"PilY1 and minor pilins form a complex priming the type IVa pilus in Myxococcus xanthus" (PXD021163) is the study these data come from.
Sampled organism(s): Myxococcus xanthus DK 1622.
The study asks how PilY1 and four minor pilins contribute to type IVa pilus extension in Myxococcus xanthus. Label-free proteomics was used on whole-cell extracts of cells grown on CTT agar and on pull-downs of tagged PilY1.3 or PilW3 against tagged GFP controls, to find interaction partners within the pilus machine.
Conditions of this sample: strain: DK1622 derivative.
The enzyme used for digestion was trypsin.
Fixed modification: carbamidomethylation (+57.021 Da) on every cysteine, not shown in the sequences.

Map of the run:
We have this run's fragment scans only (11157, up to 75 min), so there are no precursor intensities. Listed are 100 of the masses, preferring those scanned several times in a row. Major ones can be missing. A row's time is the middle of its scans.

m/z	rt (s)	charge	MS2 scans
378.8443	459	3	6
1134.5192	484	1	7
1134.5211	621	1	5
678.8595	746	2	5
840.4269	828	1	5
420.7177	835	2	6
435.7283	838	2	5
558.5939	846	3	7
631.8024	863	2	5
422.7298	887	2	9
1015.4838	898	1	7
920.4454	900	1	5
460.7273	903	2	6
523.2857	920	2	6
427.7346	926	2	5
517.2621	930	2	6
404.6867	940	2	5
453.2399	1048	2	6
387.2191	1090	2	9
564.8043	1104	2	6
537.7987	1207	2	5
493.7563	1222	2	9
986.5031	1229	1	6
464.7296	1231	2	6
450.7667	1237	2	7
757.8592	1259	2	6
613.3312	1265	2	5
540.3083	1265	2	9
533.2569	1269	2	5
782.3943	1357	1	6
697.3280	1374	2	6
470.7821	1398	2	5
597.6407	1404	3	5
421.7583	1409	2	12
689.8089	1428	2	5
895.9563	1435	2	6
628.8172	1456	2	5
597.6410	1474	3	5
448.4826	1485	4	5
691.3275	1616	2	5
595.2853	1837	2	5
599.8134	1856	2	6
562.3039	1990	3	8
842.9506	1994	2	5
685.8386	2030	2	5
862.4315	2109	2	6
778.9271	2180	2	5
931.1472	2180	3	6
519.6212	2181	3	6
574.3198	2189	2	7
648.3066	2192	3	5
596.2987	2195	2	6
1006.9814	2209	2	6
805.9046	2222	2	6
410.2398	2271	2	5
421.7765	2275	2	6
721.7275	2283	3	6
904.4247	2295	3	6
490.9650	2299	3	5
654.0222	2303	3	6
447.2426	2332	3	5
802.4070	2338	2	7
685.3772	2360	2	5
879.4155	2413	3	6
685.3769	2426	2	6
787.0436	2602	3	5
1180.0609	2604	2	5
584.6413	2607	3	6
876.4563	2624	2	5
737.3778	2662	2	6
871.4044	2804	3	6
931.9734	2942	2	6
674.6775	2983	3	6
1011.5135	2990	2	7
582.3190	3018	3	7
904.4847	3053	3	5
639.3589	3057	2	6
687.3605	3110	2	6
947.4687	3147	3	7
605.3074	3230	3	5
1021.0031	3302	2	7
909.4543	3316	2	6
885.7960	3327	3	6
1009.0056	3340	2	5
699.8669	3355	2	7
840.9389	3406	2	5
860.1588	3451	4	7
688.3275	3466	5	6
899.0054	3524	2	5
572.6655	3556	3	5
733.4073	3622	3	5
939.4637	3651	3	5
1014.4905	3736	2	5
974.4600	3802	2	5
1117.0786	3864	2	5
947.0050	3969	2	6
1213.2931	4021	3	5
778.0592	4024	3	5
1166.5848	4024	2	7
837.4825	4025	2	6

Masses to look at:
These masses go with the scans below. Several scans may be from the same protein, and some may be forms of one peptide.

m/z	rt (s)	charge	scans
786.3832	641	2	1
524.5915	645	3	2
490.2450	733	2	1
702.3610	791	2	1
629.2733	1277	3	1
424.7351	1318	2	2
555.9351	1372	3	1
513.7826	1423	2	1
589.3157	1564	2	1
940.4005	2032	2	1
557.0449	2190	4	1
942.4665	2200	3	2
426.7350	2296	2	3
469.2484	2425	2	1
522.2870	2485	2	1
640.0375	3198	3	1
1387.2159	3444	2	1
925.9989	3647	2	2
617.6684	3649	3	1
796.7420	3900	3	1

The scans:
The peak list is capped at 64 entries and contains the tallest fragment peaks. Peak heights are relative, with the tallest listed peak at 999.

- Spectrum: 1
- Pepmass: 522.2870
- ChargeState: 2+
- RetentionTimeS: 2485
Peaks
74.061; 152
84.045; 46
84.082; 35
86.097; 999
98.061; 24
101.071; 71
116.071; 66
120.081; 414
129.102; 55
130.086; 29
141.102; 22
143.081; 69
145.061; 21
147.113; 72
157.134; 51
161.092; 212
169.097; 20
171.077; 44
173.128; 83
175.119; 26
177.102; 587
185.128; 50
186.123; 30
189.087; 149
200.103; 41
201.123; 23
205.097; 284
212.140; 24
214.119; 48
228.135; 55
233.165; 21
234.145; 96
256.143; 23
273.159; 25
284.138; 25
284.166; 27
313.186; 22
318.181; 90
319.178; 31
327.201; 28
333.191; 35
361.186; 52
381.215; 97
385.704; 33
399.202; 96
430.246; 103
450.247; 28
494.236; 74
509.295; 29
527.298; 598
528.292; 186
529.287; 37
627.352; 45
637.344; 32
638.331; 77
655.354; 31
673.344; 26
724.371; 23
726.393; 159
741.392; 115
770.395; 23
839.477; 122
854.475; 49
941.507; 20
Annotated peaks: y1 +K 147.11, y2 +W 333.19, y3 +P 430.25, y4 +P 527.30, y5 +Q 655.35, y6 +A 726.39, y7 +L 839.48, b2 +GF 205.10, b3 +L 318.18, y1-H2O 129.10, y1-NH3 130.09, y5-NH3 638.33, a2 177.10, internal LA-CO 157.13, internal LA 185.13, internal AQ 200.10, internal PW-CO 256.14, internal PW 284.14, internal LAQ 313.19, Imm-Q-NH3 84.05, Imm-K-NH3 84.08, Imm-L/I 86.10, Imm-Q 101.07, Imm-F 120.08
Candidates:
1. GFLAQPPWK (confidence 99%)
From: Peptidase, M50A (S2P protease) subfamily (MXAN_2557, Q1D997)

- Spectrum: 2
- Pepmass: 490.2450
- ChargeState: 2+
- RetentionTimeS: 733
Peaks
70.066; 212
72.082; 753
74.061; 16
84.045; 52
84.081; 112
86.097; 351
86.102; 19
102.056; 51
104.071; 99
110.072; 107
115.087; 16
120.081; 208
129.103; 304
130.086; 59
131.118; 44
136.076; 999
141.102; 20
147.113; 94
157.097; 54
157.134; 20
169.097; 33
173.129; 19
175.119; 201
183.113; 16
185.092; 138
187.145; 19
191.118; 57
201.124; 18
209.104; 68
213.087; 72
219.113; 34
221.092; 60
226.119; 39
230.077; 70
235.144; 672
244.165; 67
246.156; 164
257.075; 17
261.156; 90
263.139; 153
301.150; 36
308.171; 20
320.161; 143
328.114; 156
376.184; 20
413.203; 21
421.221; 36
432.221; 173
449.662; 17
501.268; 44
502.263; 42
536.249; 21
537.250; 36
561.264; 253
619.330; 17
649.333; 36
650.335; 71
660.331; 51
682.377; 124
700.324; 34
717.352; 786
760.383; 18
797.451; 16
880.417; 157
Annotated peaks: y1 +R 175.12, y2 +A 246.16, y4 +GE 432.22, y5 +E 561.26, y6 +V 660.33, y7 +G 717.35, y8 +Y 880.42, b2 +VY 263.14, b3 +G 320.16, y7-NH3 700.32, a2 235.14, internal GV-CO 129.10, internal GV 157.10, internal YG 221.09, Imm-V 72.08, Imm-E-H2O 84.05, Imm-E 102.06, Imm-Y 136.08
Candidates:
1. VYGVEGEAR (confidence 99%)
From: Transporter, outer membrane receptor (OMR) family (MXAN_4365, Q1D485)

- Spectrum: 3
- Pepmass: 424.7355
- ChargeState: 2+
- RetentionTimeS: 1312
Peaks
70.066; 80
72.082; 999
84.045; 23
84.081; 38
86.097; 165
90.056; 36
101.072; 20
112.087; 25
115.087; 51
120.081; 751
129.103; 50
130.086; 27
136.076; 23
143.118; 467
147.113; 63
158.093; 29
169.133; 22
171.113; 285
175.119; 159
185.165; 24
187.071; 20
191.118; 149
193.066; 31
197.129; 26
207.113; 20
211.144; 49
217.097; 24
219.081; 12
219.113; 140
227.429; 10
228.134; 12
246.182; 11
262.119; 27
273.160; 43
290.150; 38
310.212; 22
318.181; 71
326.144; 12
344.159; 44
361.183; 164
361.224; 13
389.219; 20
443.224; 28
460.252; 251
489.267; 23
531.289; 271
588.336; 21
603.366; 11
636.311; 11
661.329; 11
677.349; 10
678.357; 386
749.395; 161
Annotated peaks: y1 +R 175.12, y3 +GE 361.18, y4 +V 460.25, y5 +A 531.29, y6 +F 678.36, y7 +A 749.40, b2 +VA 171.11, b3 +F 318.18, b4 +A 389.22, y1-NH3 158.09, y3-NH3 344.16, y4-NH3 443.22, y6-NH3 661.33, a2 143.12, a4 361.22, internal GE 187.07, internal AF-CO 191.12, internal AF 219.11, internal AVG 228.13, internal AFA 290.15, Imm-V 72.08, Imm-E-H2O 84.05, Imm-R-NH3 112.09, Imm-F 120.08
Candidates:
1. VAFAVGER (confidence 99%)
From: Lipoprotein (MXAN_6658, Q1CXU8)

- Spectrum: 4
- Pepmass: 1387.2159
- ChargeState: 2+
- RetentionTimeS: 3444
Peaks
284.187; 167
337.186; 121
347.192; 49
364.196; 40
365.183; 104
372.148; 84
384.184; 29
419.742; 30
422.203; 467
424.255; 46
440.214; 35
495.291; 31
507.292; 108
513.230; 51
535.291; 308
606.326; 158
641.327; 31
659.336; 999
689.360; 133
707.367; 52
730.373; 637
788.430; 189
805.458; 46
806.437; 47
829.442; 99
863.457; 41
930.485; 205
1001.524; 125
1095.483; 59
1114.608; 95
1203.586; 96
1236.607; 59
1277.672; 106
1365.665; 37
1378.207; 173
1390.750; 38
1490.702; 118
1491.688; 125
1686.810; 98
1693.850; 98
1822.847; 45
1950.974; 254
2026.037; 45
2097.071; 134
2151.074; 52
Annotated peaks: y3 +AEK 347.19, y7 659.34, y8 +A 730.37, y9 +V 829.44, y10 +T 930.49, y11 +A 1001.52, y12 +L 1114.61, y13 +Y 1277.67, y14 +L 1390.75, y17 +TSD 1693.85, y20 +GAE 1950.97, y22 +TV 2151.07, y7-H2O 641.33, b4-H2O 364.20, b4-NH3 365.18, b5-NH3 422.20, b6-NH3 535.29, b7-NH3 606.33, b8-NH3 707.37, b9-H2O 805.46, b9-NH3 806.44, b10-NH3 863.46, b15-H2O 1365.67, b21-H2O 2026.04, b22-H2O 2097.07, precursor-H2O²⁺ 1378.21, internal PGSAA 384.18, internal PGVGL 424.26, internal PGVGLA 495.29, internal PGSAAE 513.23
Candidates:
1. QPGVGLATVGAETSDLYLATVAPGSAAEK (confidence 90%)
From: Peptidase, M50A (S2P protease) subfamily (MXAN_2557, Q1D997)

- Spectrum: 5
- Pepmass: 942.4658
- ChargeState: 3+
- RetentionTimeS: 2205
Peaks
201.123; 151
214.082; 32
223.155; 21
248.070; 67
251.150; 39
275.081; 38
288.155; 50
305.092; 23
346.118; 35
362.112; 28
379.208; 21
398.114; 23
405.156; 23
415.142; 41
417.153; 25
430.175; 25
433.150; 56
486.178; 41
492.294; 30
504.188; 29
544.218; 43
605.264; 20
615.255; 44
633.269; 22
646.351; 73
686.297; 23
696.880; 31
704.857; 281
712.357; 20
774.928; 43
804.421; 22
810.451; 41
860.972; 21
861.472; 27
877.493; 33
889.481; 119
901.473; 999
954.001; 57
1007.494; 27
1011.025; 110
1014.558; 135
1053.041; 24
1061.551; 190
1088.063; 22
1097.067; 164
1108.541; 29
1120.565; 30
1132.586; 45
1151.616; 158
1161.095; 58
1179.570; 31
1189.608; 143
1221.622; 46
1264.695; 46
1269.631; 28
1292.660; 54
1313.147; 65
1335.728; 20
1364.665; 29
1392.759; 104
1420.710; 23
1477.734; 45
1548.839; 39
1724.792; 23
Annotated peaks: y6 646.35, y8 +GT 804.42, y9 +P 901.47, y10 +I 1014.56, y11 +H 1151.62, y12 +I 1264.70, y13 +A 1335.73, y14 +G 1392.76, y14²⁺ 696.88, y16 +GV 1548.84, y16²⁺ 774.93, y17²⁺ +A 810.45, y18²⁺ +T 860.97, y19²⁺ +G 889.48, y20²⁺ +E 954.00, y21²⁺ +N 1011.03, y22²⁺ +T 1061.55, y23²⁺ +A 1097.07, y24²⁺ +A 1132.59, y25²⁺ +G 1161.10, y26²⁺ +G 1189.61, y27²⁺ +C 1269.63, y28²⁺ +S 1313.15, b2 +SI 201.12, b3 +S 288.16, b7 633.27, y22-NH3²⁺ 1053.04, y23-H2O²⁺ 1088.06, b4-H2O 430.18, b6-H2O 544.22, b7-H2O 615.26, b8-H2O 686.30, internal IH-CO 223.16, internal SC 248.07, internal IH 251.15, internal CGG 275.08, internal SCG 305.09, internal CGGA 346.12, internal SCGG 362.11, internal GAIH 379.21, y18²⁺ M+1 861.47
Candidates:
1. SISCGGAATNEGTAGVGAIHIPGTPTTATR (confidence 99%)
From: Protease B (prtB, Q1D8L5)

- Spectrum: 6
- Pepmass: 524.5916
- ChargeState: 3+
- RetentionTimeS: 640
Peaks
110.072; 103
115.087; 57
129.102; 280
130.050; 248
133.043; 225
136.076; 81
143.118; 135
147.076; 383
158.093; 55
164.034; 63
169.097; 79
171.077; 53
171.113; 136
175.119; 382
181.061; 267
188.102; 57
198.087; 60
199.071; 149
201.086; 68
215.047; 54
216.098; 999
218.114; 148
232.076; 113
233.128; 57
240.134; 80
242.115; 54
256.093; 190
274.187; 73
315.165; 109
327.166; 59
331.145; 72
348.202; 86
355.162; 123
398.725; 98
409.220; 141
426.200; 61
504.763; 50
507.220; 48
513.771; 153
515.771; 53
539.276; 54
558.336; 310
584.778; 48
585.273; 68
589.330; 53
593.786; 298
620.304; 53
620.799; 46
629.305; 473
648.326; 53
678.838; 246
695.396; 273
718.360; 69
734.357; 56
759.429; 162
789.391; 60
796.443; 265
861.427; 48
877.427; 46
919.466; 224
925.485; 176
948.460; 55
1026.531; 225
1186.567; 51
Annotated peaks: y1 +R 175.12, y2 +V 274.19, y5 +GNL 558.34, y6 +H 695.40, y6²⁺ 348.20, y7 +T 796.44, y7²⁺ 398.73, y8 +E 925.49, y9 +T 1026.53, y9²⁺ 513.77, y10 +C 1186.57, y10²⁺ 593.79, y11²⁺ +A 629.31, y12²⁺ +V 678.84, b2 +SQ 216.10, b3 +V 315.17, y1-NH3 158.09, y9-H2O²⁺ 504.76, y10-H2O²⁺ 584.78, y10-NH3²⁺ 585.27, y11-H2O²⁺ 620.30, y13-NH3²⁺ 734.36, b2-H2O 198.09, b2-NH3 199.07, a2 188.10, internal VA-CO 143.12, internal VA 171.11, internal AC 232.08, internal VAC 331.15, Imm-H 110.07, Imm-C(cam) 133.04
Candidates:
1. SQVACTETHGNLVR (confidence 99%)
From: Lipoprotein (MXAN_6658, Q1CXU8)

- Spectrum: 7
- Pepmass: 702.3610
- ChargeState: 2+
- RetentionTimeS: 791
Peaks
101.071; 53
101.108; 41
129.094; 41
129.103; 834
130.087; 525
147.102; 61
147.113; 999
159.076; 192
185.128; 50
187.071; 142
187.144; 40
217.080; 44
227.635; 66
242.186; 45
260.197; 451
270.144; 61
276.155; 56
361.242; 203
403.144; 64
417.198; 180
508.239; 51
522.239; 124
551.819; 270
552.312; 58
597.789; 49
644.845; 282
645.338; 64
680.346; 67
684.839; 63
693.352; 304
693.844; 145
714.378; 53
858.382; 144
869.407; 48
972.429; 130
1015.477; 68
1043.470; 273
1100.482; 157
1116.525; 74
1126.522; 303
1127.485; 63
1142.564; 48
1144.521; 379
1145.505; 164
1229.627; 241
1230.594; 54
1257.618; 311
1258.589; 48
Annotated peaks: y1 +K 147.11, y2 +L 260.20, y3 +T 361.24, y10²⁺ 551.82, y12²⁺ +AD 644.85, b2 +DA 187.07, b4 +DT 403.14, b8 858.38, b9 +N 972.43, b10 +A 1043.47, b10²⁺ 522.24, b11 +T 1144.52, b12 +L 1257.62, y1-H2O 129.10, y1-NH3 130.09, y2-H2O 242.19, y7-H2O 714.38, b11-H2O 1126.52, b11-NH3 1127.49, a2 159.08, a10 1015.48, a11 1116.53, precursor-H2O²⁺ 693.35, precursor-NH3²⁺ 693.84, internal DT 217.08, Imm-K 101.11
Candidates:
1. DADTLRGENATLK (confidence 99%)
From: Uncharacterized protein (MXAN_7460, Q1CVK8)

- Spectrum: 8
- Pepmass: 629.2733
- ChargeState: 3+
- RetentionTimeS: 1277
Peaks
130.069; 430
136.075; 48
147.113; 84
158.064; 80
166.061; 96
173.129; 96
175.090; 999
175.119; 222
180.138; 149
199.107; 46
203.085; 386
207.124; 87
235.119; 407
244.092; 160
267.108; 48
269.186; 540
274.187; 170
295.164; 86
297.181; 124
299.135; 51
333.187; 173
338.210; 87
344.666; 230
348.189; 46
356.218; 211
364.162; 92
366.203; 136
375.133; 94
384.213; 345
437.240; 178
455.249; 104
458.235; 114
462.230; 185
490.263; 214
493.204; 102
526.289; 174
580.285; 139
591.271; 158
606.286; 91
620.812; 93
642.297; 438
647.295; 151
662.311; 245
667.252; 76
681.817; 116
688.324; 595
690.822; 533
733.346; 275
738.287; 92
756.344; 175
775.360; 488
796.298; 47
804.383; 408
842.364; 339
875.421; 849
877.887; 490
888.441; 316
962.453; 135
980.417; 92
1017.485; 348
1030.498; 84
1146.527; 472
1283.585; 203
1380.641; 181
Annotated peaks: y1 +R 175.12, y3 +AS 333.19, y4 +E 462.23, y5 +E 591.27, y6 +P 688.32, y6²⁺ 344.67, y7 +S 775.36, y8 +L 888.44, y9 +E 1017.49, y10 +E 1146.53, y11 +H 1283.59, y11²⁺ 642.30, y12 +P 1380.64, y12²⁺ 690.82, y13²⁺ +M 756.34, y15²⁺ +GD 842.36, y16²⁺ +A 877.89, b2 +MA 203.09, b4 +GD 375.13, y12-H2O²⁺ 681.82, a2 175.09, internal PH-CO 207.12, internal PH 235.12, internal AGD 244.09, internal HE 267.11, internal PHE 364.16, internal PHEE 493.20, internal PHEEL 606.29
Candidates:
1. MAGDMPHEELSPEEASR (confidence 99%)
From: Peptidase, M50A (S2P protease) subfamily (MXAN_2557, Q1D997)

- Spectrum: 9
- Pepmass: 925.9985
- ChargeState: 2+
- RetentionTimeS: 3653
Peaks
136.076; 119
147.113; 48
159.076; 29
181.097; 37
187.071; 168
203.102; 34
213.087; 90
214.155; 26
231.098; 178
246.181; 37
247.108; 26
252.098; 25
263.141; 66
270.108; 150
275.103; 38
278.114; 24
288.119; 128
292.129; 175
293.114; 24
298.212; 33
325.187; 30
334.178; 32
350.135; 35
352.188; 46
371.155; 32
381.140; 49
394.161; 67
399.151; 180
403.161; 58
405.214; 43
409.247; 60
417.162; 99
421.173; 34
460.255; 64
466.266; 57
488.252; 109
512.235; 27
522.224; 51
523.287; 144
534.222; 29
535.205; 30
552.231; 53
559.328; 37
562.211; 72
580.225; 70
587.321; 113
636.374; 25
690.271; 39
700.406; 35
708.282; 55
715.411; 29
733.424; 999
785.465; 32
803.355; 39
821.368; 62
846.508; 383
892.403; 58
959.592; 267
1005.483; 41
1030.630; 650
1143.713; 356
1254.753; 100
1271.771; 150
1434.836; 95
Annotated peaks: y1 +K 147.11, y2 +V 246.18, y3 +Y 409.25, y4 +G 466.27, y5 +G 523.29, y6 +L 636.37, y7 +P 733.42, y8 +L 846.51, y9 +L 959.59, y10 +A 1030.63, y11 +I 1143.71, y12 +Q 1271.77, y13 +Y 1434.84, b2 +GE 187.07, b3 +T 288.12, b4 +E 417.16, b5 +Y 580.23, b6 +Q 708.28, b7 +I 821.37, b8 +A 892.40, b9 +L 1005.48, y12-NH3 1254.75, b3-H2O 270.11, b4-H2O 399.15, b5-H2O 562.21, b6-H2O 690.27, b7-H2O 803.36, a2 159.08, a5 552.23, internal ET-CO 203.10, internal ET-H2O 213.09, internal ET 231.10, internal YV 263.14, internal EY-H2O 275.10, internal GGY 278.11, internal YQ 292.13, internal EY 293.11, internal IAL 298.21, internal PLGG 325.19, internal TEY 394.16, internal EYQ-H2O 403.16, internal YQI 405.21, internal EYQ 421.17, internal PLGGY 488.25, internal PLGGYV 587.32, Imm-Y 136.08
Candidates:
1. GETEYQIALLPLGGYVK (confidence 99%)
From: Peptidase, M50A (S2P protease) subfamily (MXAN_2557, Q1D997)

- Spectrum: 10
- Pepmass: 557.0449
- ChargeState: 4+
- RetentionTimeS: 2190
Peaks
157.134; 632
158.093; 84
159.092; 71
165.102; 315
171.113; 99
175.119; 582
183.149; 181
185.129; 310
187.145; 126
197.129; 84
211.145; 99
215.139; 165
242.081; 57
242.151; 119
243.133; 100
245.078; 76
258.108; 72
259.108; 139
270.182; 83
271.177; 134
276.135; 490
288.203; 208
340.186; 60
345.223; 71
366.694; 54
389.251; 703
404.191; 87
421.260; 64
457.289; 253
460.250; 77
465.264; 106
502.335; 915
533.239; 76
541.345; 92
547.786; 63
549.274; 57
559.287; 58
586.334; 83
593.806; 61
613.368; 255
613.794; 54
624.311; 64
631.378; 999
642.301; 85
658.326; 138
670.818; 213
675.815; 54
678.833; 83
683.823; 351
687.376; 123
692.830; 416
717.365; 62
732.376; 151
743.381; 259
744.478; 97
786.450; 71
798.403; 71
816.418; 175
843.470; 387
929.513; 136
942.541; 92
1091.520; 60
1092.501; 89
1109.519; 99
Annotated peaks: y1 +R 175.12, y2 +L 288.20, y3 +T 389.25, y4 +L 502.34, y5 +E 631.38, y7²⁺ +PL 421.26, b2 +FQ 276.14, b3 +Q 404.19, b4 +E 533.24, b9²⁺ 549.27, b10²⁺ +E 613.79, b11²⁺ +G 642.30, b12²⁺ +T 692.83, y1-NH3 158.09, y2-NH3 271.18, y5-H2O 613.37, b2-NH3 259.11, b12-H2O²⁺ 683.82, internal PL-CO 183.15, internal LT-CO 187.15, internal LT-H2O 197.13, internal PL 211.15, internal LT 215.14, internal EL 243.13, internal QE 258.11, internal PLE 340.19
Candidates:
1. FQQELDKHAEGTPLELTLR (confidence 99%)
From: Peptidase, M50A (S2P protease) subfamily (MXAN_2557, Q1D997)

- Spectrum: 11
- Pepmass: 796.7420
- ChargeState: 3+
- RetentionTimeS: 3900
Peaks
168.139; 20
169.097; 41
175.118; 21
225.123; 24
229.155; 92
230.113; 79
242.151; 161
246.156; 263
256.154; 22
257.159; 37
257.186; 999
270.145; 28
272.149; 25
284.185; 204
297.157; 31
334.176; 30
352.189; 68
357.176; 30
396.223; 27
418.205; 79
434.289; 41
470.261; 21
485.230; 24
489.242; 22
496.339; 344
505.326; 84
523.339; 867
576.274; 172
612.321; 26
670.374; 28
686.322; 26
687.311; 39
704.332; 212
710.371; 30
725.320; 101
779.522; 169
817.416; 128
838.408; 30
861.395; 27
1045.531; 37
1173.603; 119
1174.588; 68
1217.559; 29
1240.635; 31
Annotated peaks: y1 +R 175.12, y2 +A 246.16, y4 +GD 418.21, y5 +A 489.24, y6 +S 576.27, y7 +Q 704.33, y8 +I 817.42, y10 +DL 1045.53, b2 +LQ 242.15, y7-H2O 686.32, y7-NH3 687.31, b2-NH3 225.12, internal PAT 270.15, internal QPA 297.16, internal LGAD 357.18, internal DLIQ 470.26
Candidates:
1. LQPATVDTFELGADLIQSAGDAR (confidence 90%)
From: Transporter, outer membrane receptor (OMR) family (MXAN_4365, Q1D485)

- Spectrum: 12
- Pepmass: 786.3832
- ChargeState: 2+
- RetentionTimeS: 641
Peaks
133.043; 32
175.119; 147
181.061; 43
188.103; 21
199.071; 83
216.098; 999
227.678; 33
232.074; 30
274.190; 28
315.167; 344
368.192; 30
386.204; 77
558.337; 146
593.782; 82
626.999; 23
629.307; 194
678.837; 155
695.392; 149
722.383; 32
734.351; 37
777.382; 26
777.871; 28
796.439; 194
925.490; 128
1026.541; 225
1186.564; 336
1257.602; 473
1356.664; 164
The same neutral mass as scan 6, in a different charge state and at about the same time. Recurring here: scan 6's y6, y7, y8, y9, y10, y10²⁺, y11²⁺ and y12²⁺.
Annotated peaks: y1 +R 175.12, y2 +V 274.19, y5 +GNL 558.34, y6 +H 695.39, y7 +T 796.44, y8 +E 925.49, y9 +T 1026.54, y10 +C 1186.56, y10²⁺ 593.78, y11 +A 1257.60, y11²⁺ 629.31, y12 +V 1356.66, y12²⁺ 678.84, b2 +SQ 216.10, b3 +V 315.17, b4 +A 386.20, y13-NH3²⁺ 734.35, b2-NH3 199.07, b4-H2O 368.19, a2 188.10, precursor-H2O²⁺ 777.38, precursor-NH3²⁺ 777.87, internal AC 232.07, Imm-C(cam) 133.04
Candidates:
1. SQVACTETHGNLVR (confidence 99%)
From: Lipoprotein (MXAN_6658, Q1CXU8)

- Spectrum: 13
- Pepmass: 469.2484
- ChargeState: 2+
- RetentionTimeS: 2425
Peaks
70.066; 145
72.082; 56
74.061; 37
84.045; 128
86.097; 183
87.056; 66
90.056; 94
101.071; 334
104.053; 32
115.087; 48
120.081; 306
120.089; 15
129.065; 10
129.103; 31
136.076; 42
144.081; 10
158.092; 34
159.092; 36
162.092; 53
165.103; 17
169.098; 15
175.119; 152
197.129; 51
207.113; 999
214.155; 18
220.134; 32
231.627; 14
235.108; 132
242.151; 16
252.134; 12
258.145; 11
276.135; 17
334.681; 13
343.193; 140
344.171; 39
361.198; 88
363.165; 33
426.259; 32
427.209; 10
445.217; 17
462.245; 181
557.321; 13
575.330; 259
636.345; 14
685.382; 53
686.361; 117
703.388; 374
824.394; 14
Annotated peaks: y1 +R 175.12, y2 +W 361.20, y3 +T 462.25, y4 +L 575.33, y5 +Q 703.39, b2 +SF 235.11, b3 +Q 363.17, y1-NH3 158.09, y2-NH3 344.17, y3-NH3 445.22, y4-H2O 557.32, y5-H2O 685.38, y5-NH3 686.36, y5-H2O²⁺ 343.19, a2 207.11, internal QL-CO 214.16, internal QL 242.15, internal FQ 276.14, Imm-T 74.06, Imm-Q-NH3 84.05, Imm-L/I 86.10, Imm-Q 101.07, Imm-F 120.08, Imm-W 159.09
Candidates:
1. SFQLTWR (confidence 99%)
From: Peptidase, M50A (S2P protease) subfamily (MXAN_2557, Q1D997)

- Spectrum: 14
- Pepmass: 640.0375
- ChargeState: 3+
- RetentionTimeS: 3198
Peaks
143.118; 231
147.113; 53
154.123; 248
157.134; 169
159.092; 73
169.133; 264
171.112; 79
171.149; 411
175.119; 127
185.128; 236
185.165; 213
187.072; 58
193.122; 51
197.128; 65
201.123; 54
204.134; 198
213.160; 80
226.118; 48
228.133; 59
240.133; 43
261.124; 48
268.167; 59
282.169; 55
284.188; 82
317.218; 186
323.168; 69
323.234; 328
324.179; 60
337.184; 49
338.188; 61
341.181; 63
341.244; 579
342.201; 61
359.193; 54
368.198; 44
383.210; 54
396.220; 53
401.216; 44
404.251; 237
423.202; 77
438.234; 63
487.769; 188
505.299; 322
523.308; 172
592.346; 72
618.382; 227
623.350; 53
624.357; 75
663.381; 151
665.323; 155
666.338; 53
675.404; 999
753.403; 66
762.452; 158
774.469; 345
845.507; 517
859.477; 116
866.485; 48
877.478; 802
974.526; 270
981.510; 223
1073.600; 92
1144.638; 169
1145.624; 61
Annotated peaks: y1 +K 147.11, y2 +G 204.13, y3 +L 317.22, y4 +S 404.25, y5 +T 505.30, y6 +L 618.38, y7 +G 675.40, y8 +V 774.47, y9 +A 845.51, b2 +LV 213.16, b3 +E 342.20, b5 +LH 592.35, b6 +A 663.38, b7 +V 762.45, b8 +D 877.48, b9 +P 974.53, b9²⁺ 487.77, b10 +V 1073.60, b11 +A 1144.64, a2 185.17, internal AV-CO 143.12, internal PV-CO 169.13, internal AV 171.11, internal PV 197.13, internal SL 201.12, internal AVG 228.13, internal PVA 268.17, internal GLTS 359.19, internal HAVD 423.20
Candidates:
1. LVELHAVDPVAVGLTSLGK (confidence 99%)
From: Phosphotransferase enzyme family protein (MXAN_5897, Q1CZY9)

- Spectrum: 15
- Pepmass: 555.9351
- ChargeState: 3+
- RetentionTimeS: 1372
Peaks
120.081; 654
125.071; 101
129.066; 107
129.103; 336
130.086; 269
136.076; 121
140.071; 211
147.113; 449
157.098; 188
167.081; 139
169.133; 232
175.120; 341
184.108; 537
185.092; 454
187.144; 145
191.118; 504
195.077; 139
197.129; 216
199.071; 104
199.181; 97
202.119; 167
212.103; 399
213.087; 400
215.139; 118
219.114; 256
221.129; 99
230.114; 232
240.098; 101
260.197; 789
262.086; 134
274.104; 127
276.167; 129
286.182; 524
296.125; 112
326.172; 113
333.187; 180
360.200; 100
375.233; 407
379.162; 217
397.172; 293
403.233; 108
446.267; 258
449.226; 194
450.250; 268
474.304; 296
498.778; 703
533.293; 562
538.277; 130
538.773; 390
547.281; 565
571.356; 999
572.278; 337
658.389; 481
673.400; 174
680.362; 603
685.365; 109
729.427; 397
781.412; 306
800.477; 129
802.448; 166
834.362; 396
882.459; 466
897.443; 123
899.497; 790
Annotated peaks: y1 +R 175.12, y2 +T 276.17, y3 +V 375.23, y4 +V 474.30, y5 +P 571.36, y5²⁺ 286.18, y6 +S 658.39, y7 +A 729.43, b2 +AF 219.11, a2 191.12, Imm-F 120.08
Candidates:
1. AFEQTCEAASPVVTR (confidence 99%)
From: Lipoprotein (MXAN_6658, Q1CXU8)
Likely also present: QTTTFSADLK, 2+, precursor 556.29. Ions: y1 147.11, b2 230.11, y2 260.20, y5 533.29, y6 680.36, y7 781.41, y8 882.46

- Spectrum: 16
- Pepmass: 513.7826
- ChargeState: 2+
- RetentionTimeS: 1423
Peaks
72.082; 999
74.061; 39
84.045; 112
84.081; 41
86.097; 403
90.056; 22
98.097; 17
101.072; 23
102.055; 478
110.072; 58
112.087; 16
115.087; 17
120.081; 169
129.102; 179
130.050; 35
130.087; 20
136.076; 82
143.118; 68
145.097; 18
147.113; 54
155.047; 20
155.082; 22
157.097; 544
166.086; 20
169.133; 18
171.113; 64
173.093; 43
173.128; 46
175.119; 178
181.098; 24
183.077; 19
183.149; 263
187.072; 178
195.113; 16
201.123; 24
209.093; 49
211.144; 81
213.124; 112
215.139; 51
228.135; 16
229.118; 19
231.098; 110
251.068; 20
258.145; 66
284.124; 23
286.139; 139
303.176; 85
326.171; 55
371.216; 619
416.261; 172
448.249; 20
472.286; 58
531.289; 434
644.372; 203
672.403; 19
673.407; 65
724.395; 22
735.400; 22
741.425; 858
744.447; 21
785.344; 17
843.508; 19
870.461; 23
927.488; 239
Annotated peaks: y1 +R 175.12, y2 +Q 303.18, y3 +L 416.26, y4 +D 531.29, y5 +I 644.37, y6 +P 741.43, y6²⁺ 371.22, y7 +E 870.46, y8 +G 927.49, b2 +VG 157.10, b3 +E 286.14, a2 129.10, a3 258.15, internal PI-CO 183.15, internal GE 187.07, internal ID-CO 201.12, internal PI 211.14, internal ID 229.12, internal GEP 284.12, internal PID 326.17, Imm-V 72.08, Imm-E-H2O 84.05, Imm-L/I 86.10, Imm-Q 101.07, Imm-E 102.06, Imm-R-NH3 112.09
Candidates:
1. VGEPIDLQR (confidence 99%)
From: Glycerol-3-phosphate acyltransferase (MXAN_3288, Q1D786)

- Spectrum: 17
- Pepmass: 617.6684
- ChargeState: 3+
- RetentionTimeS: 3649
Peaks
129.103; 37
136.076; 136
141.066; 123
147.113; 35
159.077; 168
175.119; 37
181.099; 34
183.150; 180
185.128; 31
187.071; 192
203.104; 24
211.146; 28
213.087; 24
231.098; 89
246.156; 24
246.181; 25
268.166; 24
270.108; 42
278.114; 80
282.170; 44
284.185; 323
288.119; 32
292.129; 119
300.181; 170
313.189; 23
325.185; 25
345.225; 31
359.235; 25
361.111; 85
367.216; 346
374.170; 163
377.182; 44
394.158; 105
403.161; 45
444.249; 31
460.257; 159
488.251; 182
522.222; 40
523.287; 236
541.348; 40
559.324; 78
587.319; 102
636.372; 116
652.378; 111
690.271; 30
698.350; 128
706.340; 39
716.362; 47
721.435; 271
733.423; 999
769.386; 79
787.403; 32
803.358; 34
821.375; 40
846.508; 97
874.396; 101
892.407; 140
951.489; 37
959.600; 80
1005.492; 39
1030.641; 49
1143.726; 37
Same neutral mass as scan 9, at another charge and at about the same time. The peaks in common include scan 9's y2, y5, y6, y7, y8, y9, y10 and y11.
Annotated peaks: y1 +K 147.11, y2 +V 246.18, y5 +GGY 523.29, y6 +L 636.37, y7 +P 733.42, y7²⁺ 367.22, y8 +L 846.51, y9 +L 959.60, y10 +A 1030.64, y11 +I 1143.73, b2 +GE 187.07, b3 +T 288.12, b7 821.38, b8 +A 892.41, b9 +L 1005.49, y1-H2O 129.10, b3-H2O 270.11, b6-H2O 690.27, b7-H2O 803.36, b8-H2O 874.40, a2 159.08, internal LP-CO 183.15, internal IA 185.13, internal ET-CO 203.10, internal LP 211.15, internal ET-H2O 213.09, internal ET 231.10, internal PLG 268.17, internal GGY 278.11, internal YQ 292.13, internal QIA 313.19, internal PLGG 325.19, internal GGYV 377.18, internal PLGGY 488.25, internal TEYQ 522.22, internal PLGGYV 587.32, Imm-Y 136.08
Candidates:
1. GETEYQIALLPLGGYVK (confidence 99%)
From: Peptidase, M50A (S2P protease) subfamily (MXAN_2557, Q1D997)

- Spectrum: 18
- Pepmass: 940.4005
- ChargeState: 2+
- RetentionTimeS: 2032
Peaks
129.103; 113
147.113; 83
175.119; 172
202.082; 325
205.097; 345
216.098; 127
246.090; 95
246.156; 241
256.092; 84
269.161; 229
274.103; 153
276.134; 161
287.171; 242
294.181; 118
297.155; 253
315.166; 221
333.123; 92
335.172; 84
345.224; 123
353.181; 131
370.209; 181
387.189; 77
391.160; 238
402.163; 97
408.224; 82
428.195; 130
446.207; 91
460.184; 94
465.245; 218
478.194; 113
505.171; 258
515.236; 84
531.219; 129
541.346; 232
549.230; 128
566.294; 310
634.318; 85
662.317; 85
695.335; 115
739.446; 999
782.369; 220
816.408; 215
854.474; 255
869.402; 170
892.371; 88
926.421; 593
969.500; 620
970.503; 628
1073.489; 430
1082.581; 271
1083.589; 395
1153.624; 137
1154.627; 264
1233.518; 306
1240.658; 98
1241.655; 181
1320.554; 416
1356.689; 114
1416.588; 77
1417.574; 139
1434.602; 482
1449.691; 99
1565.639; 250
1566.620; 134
Annotated peaks: y1 +K 147.11, y2 +F 294.18, y3 +N 408.22, y4 +G 465.25, y5 +T 566.29, y6 +E 695.34, y7 +S 782.37, y8 +S 869.40, y9 +G 926.42, y10 +F 1073.49, y11 +C 1233.52, y12 +S 1320.55, y13 +N 1434.60, y14 +M 1565.64, b3 +GGS 202.08, b4 +L 315.17, b5 +M 446.21, y1-H2O 129.10, y13-H2O 1416.59, y13-NH3 1417.57, b4-H2O 297.16, b5-H2O 428.20, a4 287.17, internal MNS 333.12, internal ETGN 402.16
Candidates:
1. GGSLMNSCFGSSETGNFK (confidence 99%)
From: Protease B (prtB, Q1D8L5)

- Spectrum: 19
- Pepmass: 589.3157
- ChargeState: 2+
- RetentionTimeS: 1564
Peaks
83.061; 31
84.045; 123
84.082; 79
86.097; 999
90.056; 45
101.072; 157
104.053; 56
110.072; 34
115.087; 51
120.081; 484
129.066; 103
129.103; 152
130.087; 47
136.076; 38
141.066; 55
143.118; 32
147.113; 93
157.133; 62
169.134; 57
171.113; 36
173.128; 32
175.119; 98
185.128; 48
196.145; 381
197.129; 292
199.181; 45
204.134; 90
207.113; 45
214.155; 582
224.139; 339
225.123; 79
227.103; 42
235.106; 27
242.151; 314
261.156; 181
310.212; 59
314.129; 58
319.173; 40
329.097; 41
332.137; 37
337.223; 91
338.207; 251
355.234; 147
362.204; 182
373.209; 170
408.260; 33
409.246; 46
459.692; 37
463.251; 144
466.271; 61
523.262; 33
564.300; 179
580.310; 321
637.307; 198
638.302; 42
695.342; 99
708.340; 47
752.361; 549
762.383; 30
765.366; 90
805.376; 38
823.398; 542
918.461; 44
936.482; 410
Annotated peaks: y1 +K 147.11, y2 +G 204.13, y3 +G 261.16, y4 +T 362.20, y5 +T 463.25, y6 +T 564.30, y7 +M 695.34, y8 +G 752.36, y9 +A 823.40, y10 +L 936.48, b2 +QL 242.15, b3 +L 355.23, y1-H2O 129.10, y1-NH3 130.09, b2-H2O 224.14, b2-NH3 225.12, b3-H2O 337.22, b3-NH3 338.21, b4-H2O 408.26, b4-NH3 409.25, b5-NH3 466.27, a1 101.07, a2 214.16, precursor-H2O²⁺ 580.31, internal AG 129.07, internal LA-CO 157.13, internal LA 185.13, Imm-Q-NH3 84.05, Imm-K-NH3 84.08, Imm-L/I 86.10, Imm-M 104.05
Candidates:
1. QLLAGMTTTGGK (confidence 99%)
From: Uncharacterized protein (MXAN_1522, Q1DC49)
Likely also present: FSSCGGGGGSFGAGGGFGSR, 3+, precursor 589.25. Ions: y1 175.12, b2 235.11, y3 319.17, y5 523.26, y7 637.31, y8 708.34, y9 765.37

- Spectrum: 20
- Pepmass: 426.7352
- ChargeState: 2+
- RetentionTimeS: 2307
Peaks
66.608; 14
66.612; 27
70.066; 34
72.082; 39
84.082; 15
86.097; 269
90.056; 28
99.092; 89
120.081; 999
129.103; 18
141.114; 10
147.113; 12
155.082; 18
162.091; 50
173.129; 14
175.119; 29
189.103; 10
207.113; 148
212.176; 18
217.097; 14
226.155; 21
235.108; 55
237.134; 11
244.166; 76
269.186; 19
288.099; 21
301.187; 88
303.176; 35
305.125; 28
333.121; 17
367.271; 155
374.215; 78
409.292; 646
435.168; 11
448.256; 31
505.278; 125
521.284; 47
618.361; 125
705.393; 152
Annotated peaks: y1 +K 147.11, y2 +P 244.17, y3 +G 301.19, y4 +F 448.26, y5 +G 505.28, y6 +I 618.36, y7 +S 705.39, b2 +FS 235.11, y1-H2O 129.10, y2-H2O 226.16, b2-H2O 217.10, a2 207.11, internal GP 155.08, Imm-P 70.07, Imm-K-NH3 84.08, Imm-L/I 86.10, Imm-F 120.08
Candidates:
1. FSIGFGPK (confidence 99%)
From: Peptidase, M50A (S2P protease) subfamily (MXAN_2557, Q1D997)

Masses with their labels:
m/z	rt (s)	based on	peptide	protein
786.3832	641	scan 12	SQVACTETHGNLVR	Lipoprotein (Q1CXU8)
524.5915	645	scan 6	SQVACTETHGNLVR	Lipoprotein (Q1CXU8)
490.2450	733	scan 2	VYGVEGEAR	Transporter, outer membrane receptor (OMR) family (Q1D485)
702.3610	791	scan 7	DADTLRGENATLK	Uncharacterized protein (Q1CVK8)
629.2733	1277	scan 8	MAGDMPHEELSPEEASR	Peptidase, M50A (S2P protease) subfamily (Q1D997)
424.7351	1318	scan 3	VAFAVGER	Lipoprotein (Q1CXU8)
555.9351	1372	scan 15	AFEQTCEAASPVVTR	Lipoprotein (Q1CXU8)
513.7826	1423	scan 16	VGEPIDLQR	Glycerol-3-phosphate acyltransferase (Q1D786)
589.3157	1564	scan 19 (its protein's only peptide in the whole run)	QLLAGMTTTGGK	Uncharacterized protein (Q1DC49) (rests on one peptide)
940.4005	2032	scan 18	GGSLMNSCFGSSETGNFK	prtB
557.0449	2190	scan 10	FQQELDKHAEGTPLELTLR	Peptidase, M50A (S2P protease) subfamily (Q1D997)
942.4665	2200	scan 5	SISCGGAATNEGTAGVGAIHIPGTPTTATR	prtB
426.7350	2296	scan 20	FSIGFGPK	Peptidase, M50A (S2P protease) subfamily (Q1D997)
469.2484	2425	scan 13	SFQLTWR	Peptidase, M50A (S2P protease) subfamily (Q1D997)
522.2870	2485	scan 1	GFLAQPPWK	Peptidase, M50A (S2P protease) subfamily (Q1D997)
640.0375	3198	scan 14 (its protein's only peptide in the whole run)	LVELHAVDPVAVGLTSLGK	Phosphotransferase enzyme family protein (Q1CZY9) (rests on one peptide)
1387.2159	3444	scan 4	QPGVGLATVGAETSDLYLATVAPGSAAEK	Peptidase, M50A (S2P protease) subfamily (Q1D997)
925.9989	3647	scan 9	GETEYQIALLPLGGYVK	Peptidase, M50A (S2P protease) subfamily (Q1D997)
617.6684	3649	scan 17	GETEYQIALLPLGGYVK	Peptidase, M50A (S2P protease) subfamily (Q1D997)
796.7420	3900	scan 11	LQPATVDTFELGADLIQSAGDAR	Transporter, outer membrane receptor (OMR) family (Q1D485)

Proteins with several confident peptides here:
- Scans 1, 4, 8, 9, 10, 13, 17 and 20: 7 peptides of Peptidase, M50A (S2P protease) subfamily (MXAN_2557, Q1D997). These scans cover residues 49-56, 63-105, 264-282, 307-335 and 369-375 of its 555 residues.
- Scans 2 and 11: 2 peptides of Transporter, outer membrane receptor (OMR) family (MXAN_4365, Q1D485). These scans cover residues 731-753 and 790-798 of its 938 residues.
- Scans 3, 6, 12 and 15: 3 peptides of Lipoprotein (MXAN_6658, Q1CXU8). These scans cover residues 87-101, 461-474 and 588-595 of its 687 residues.
- Scans 5 and 18: 2 peptides of Protease B (prtB, Q1D8L5). These scans cover residues 207-254 of its 265 residues.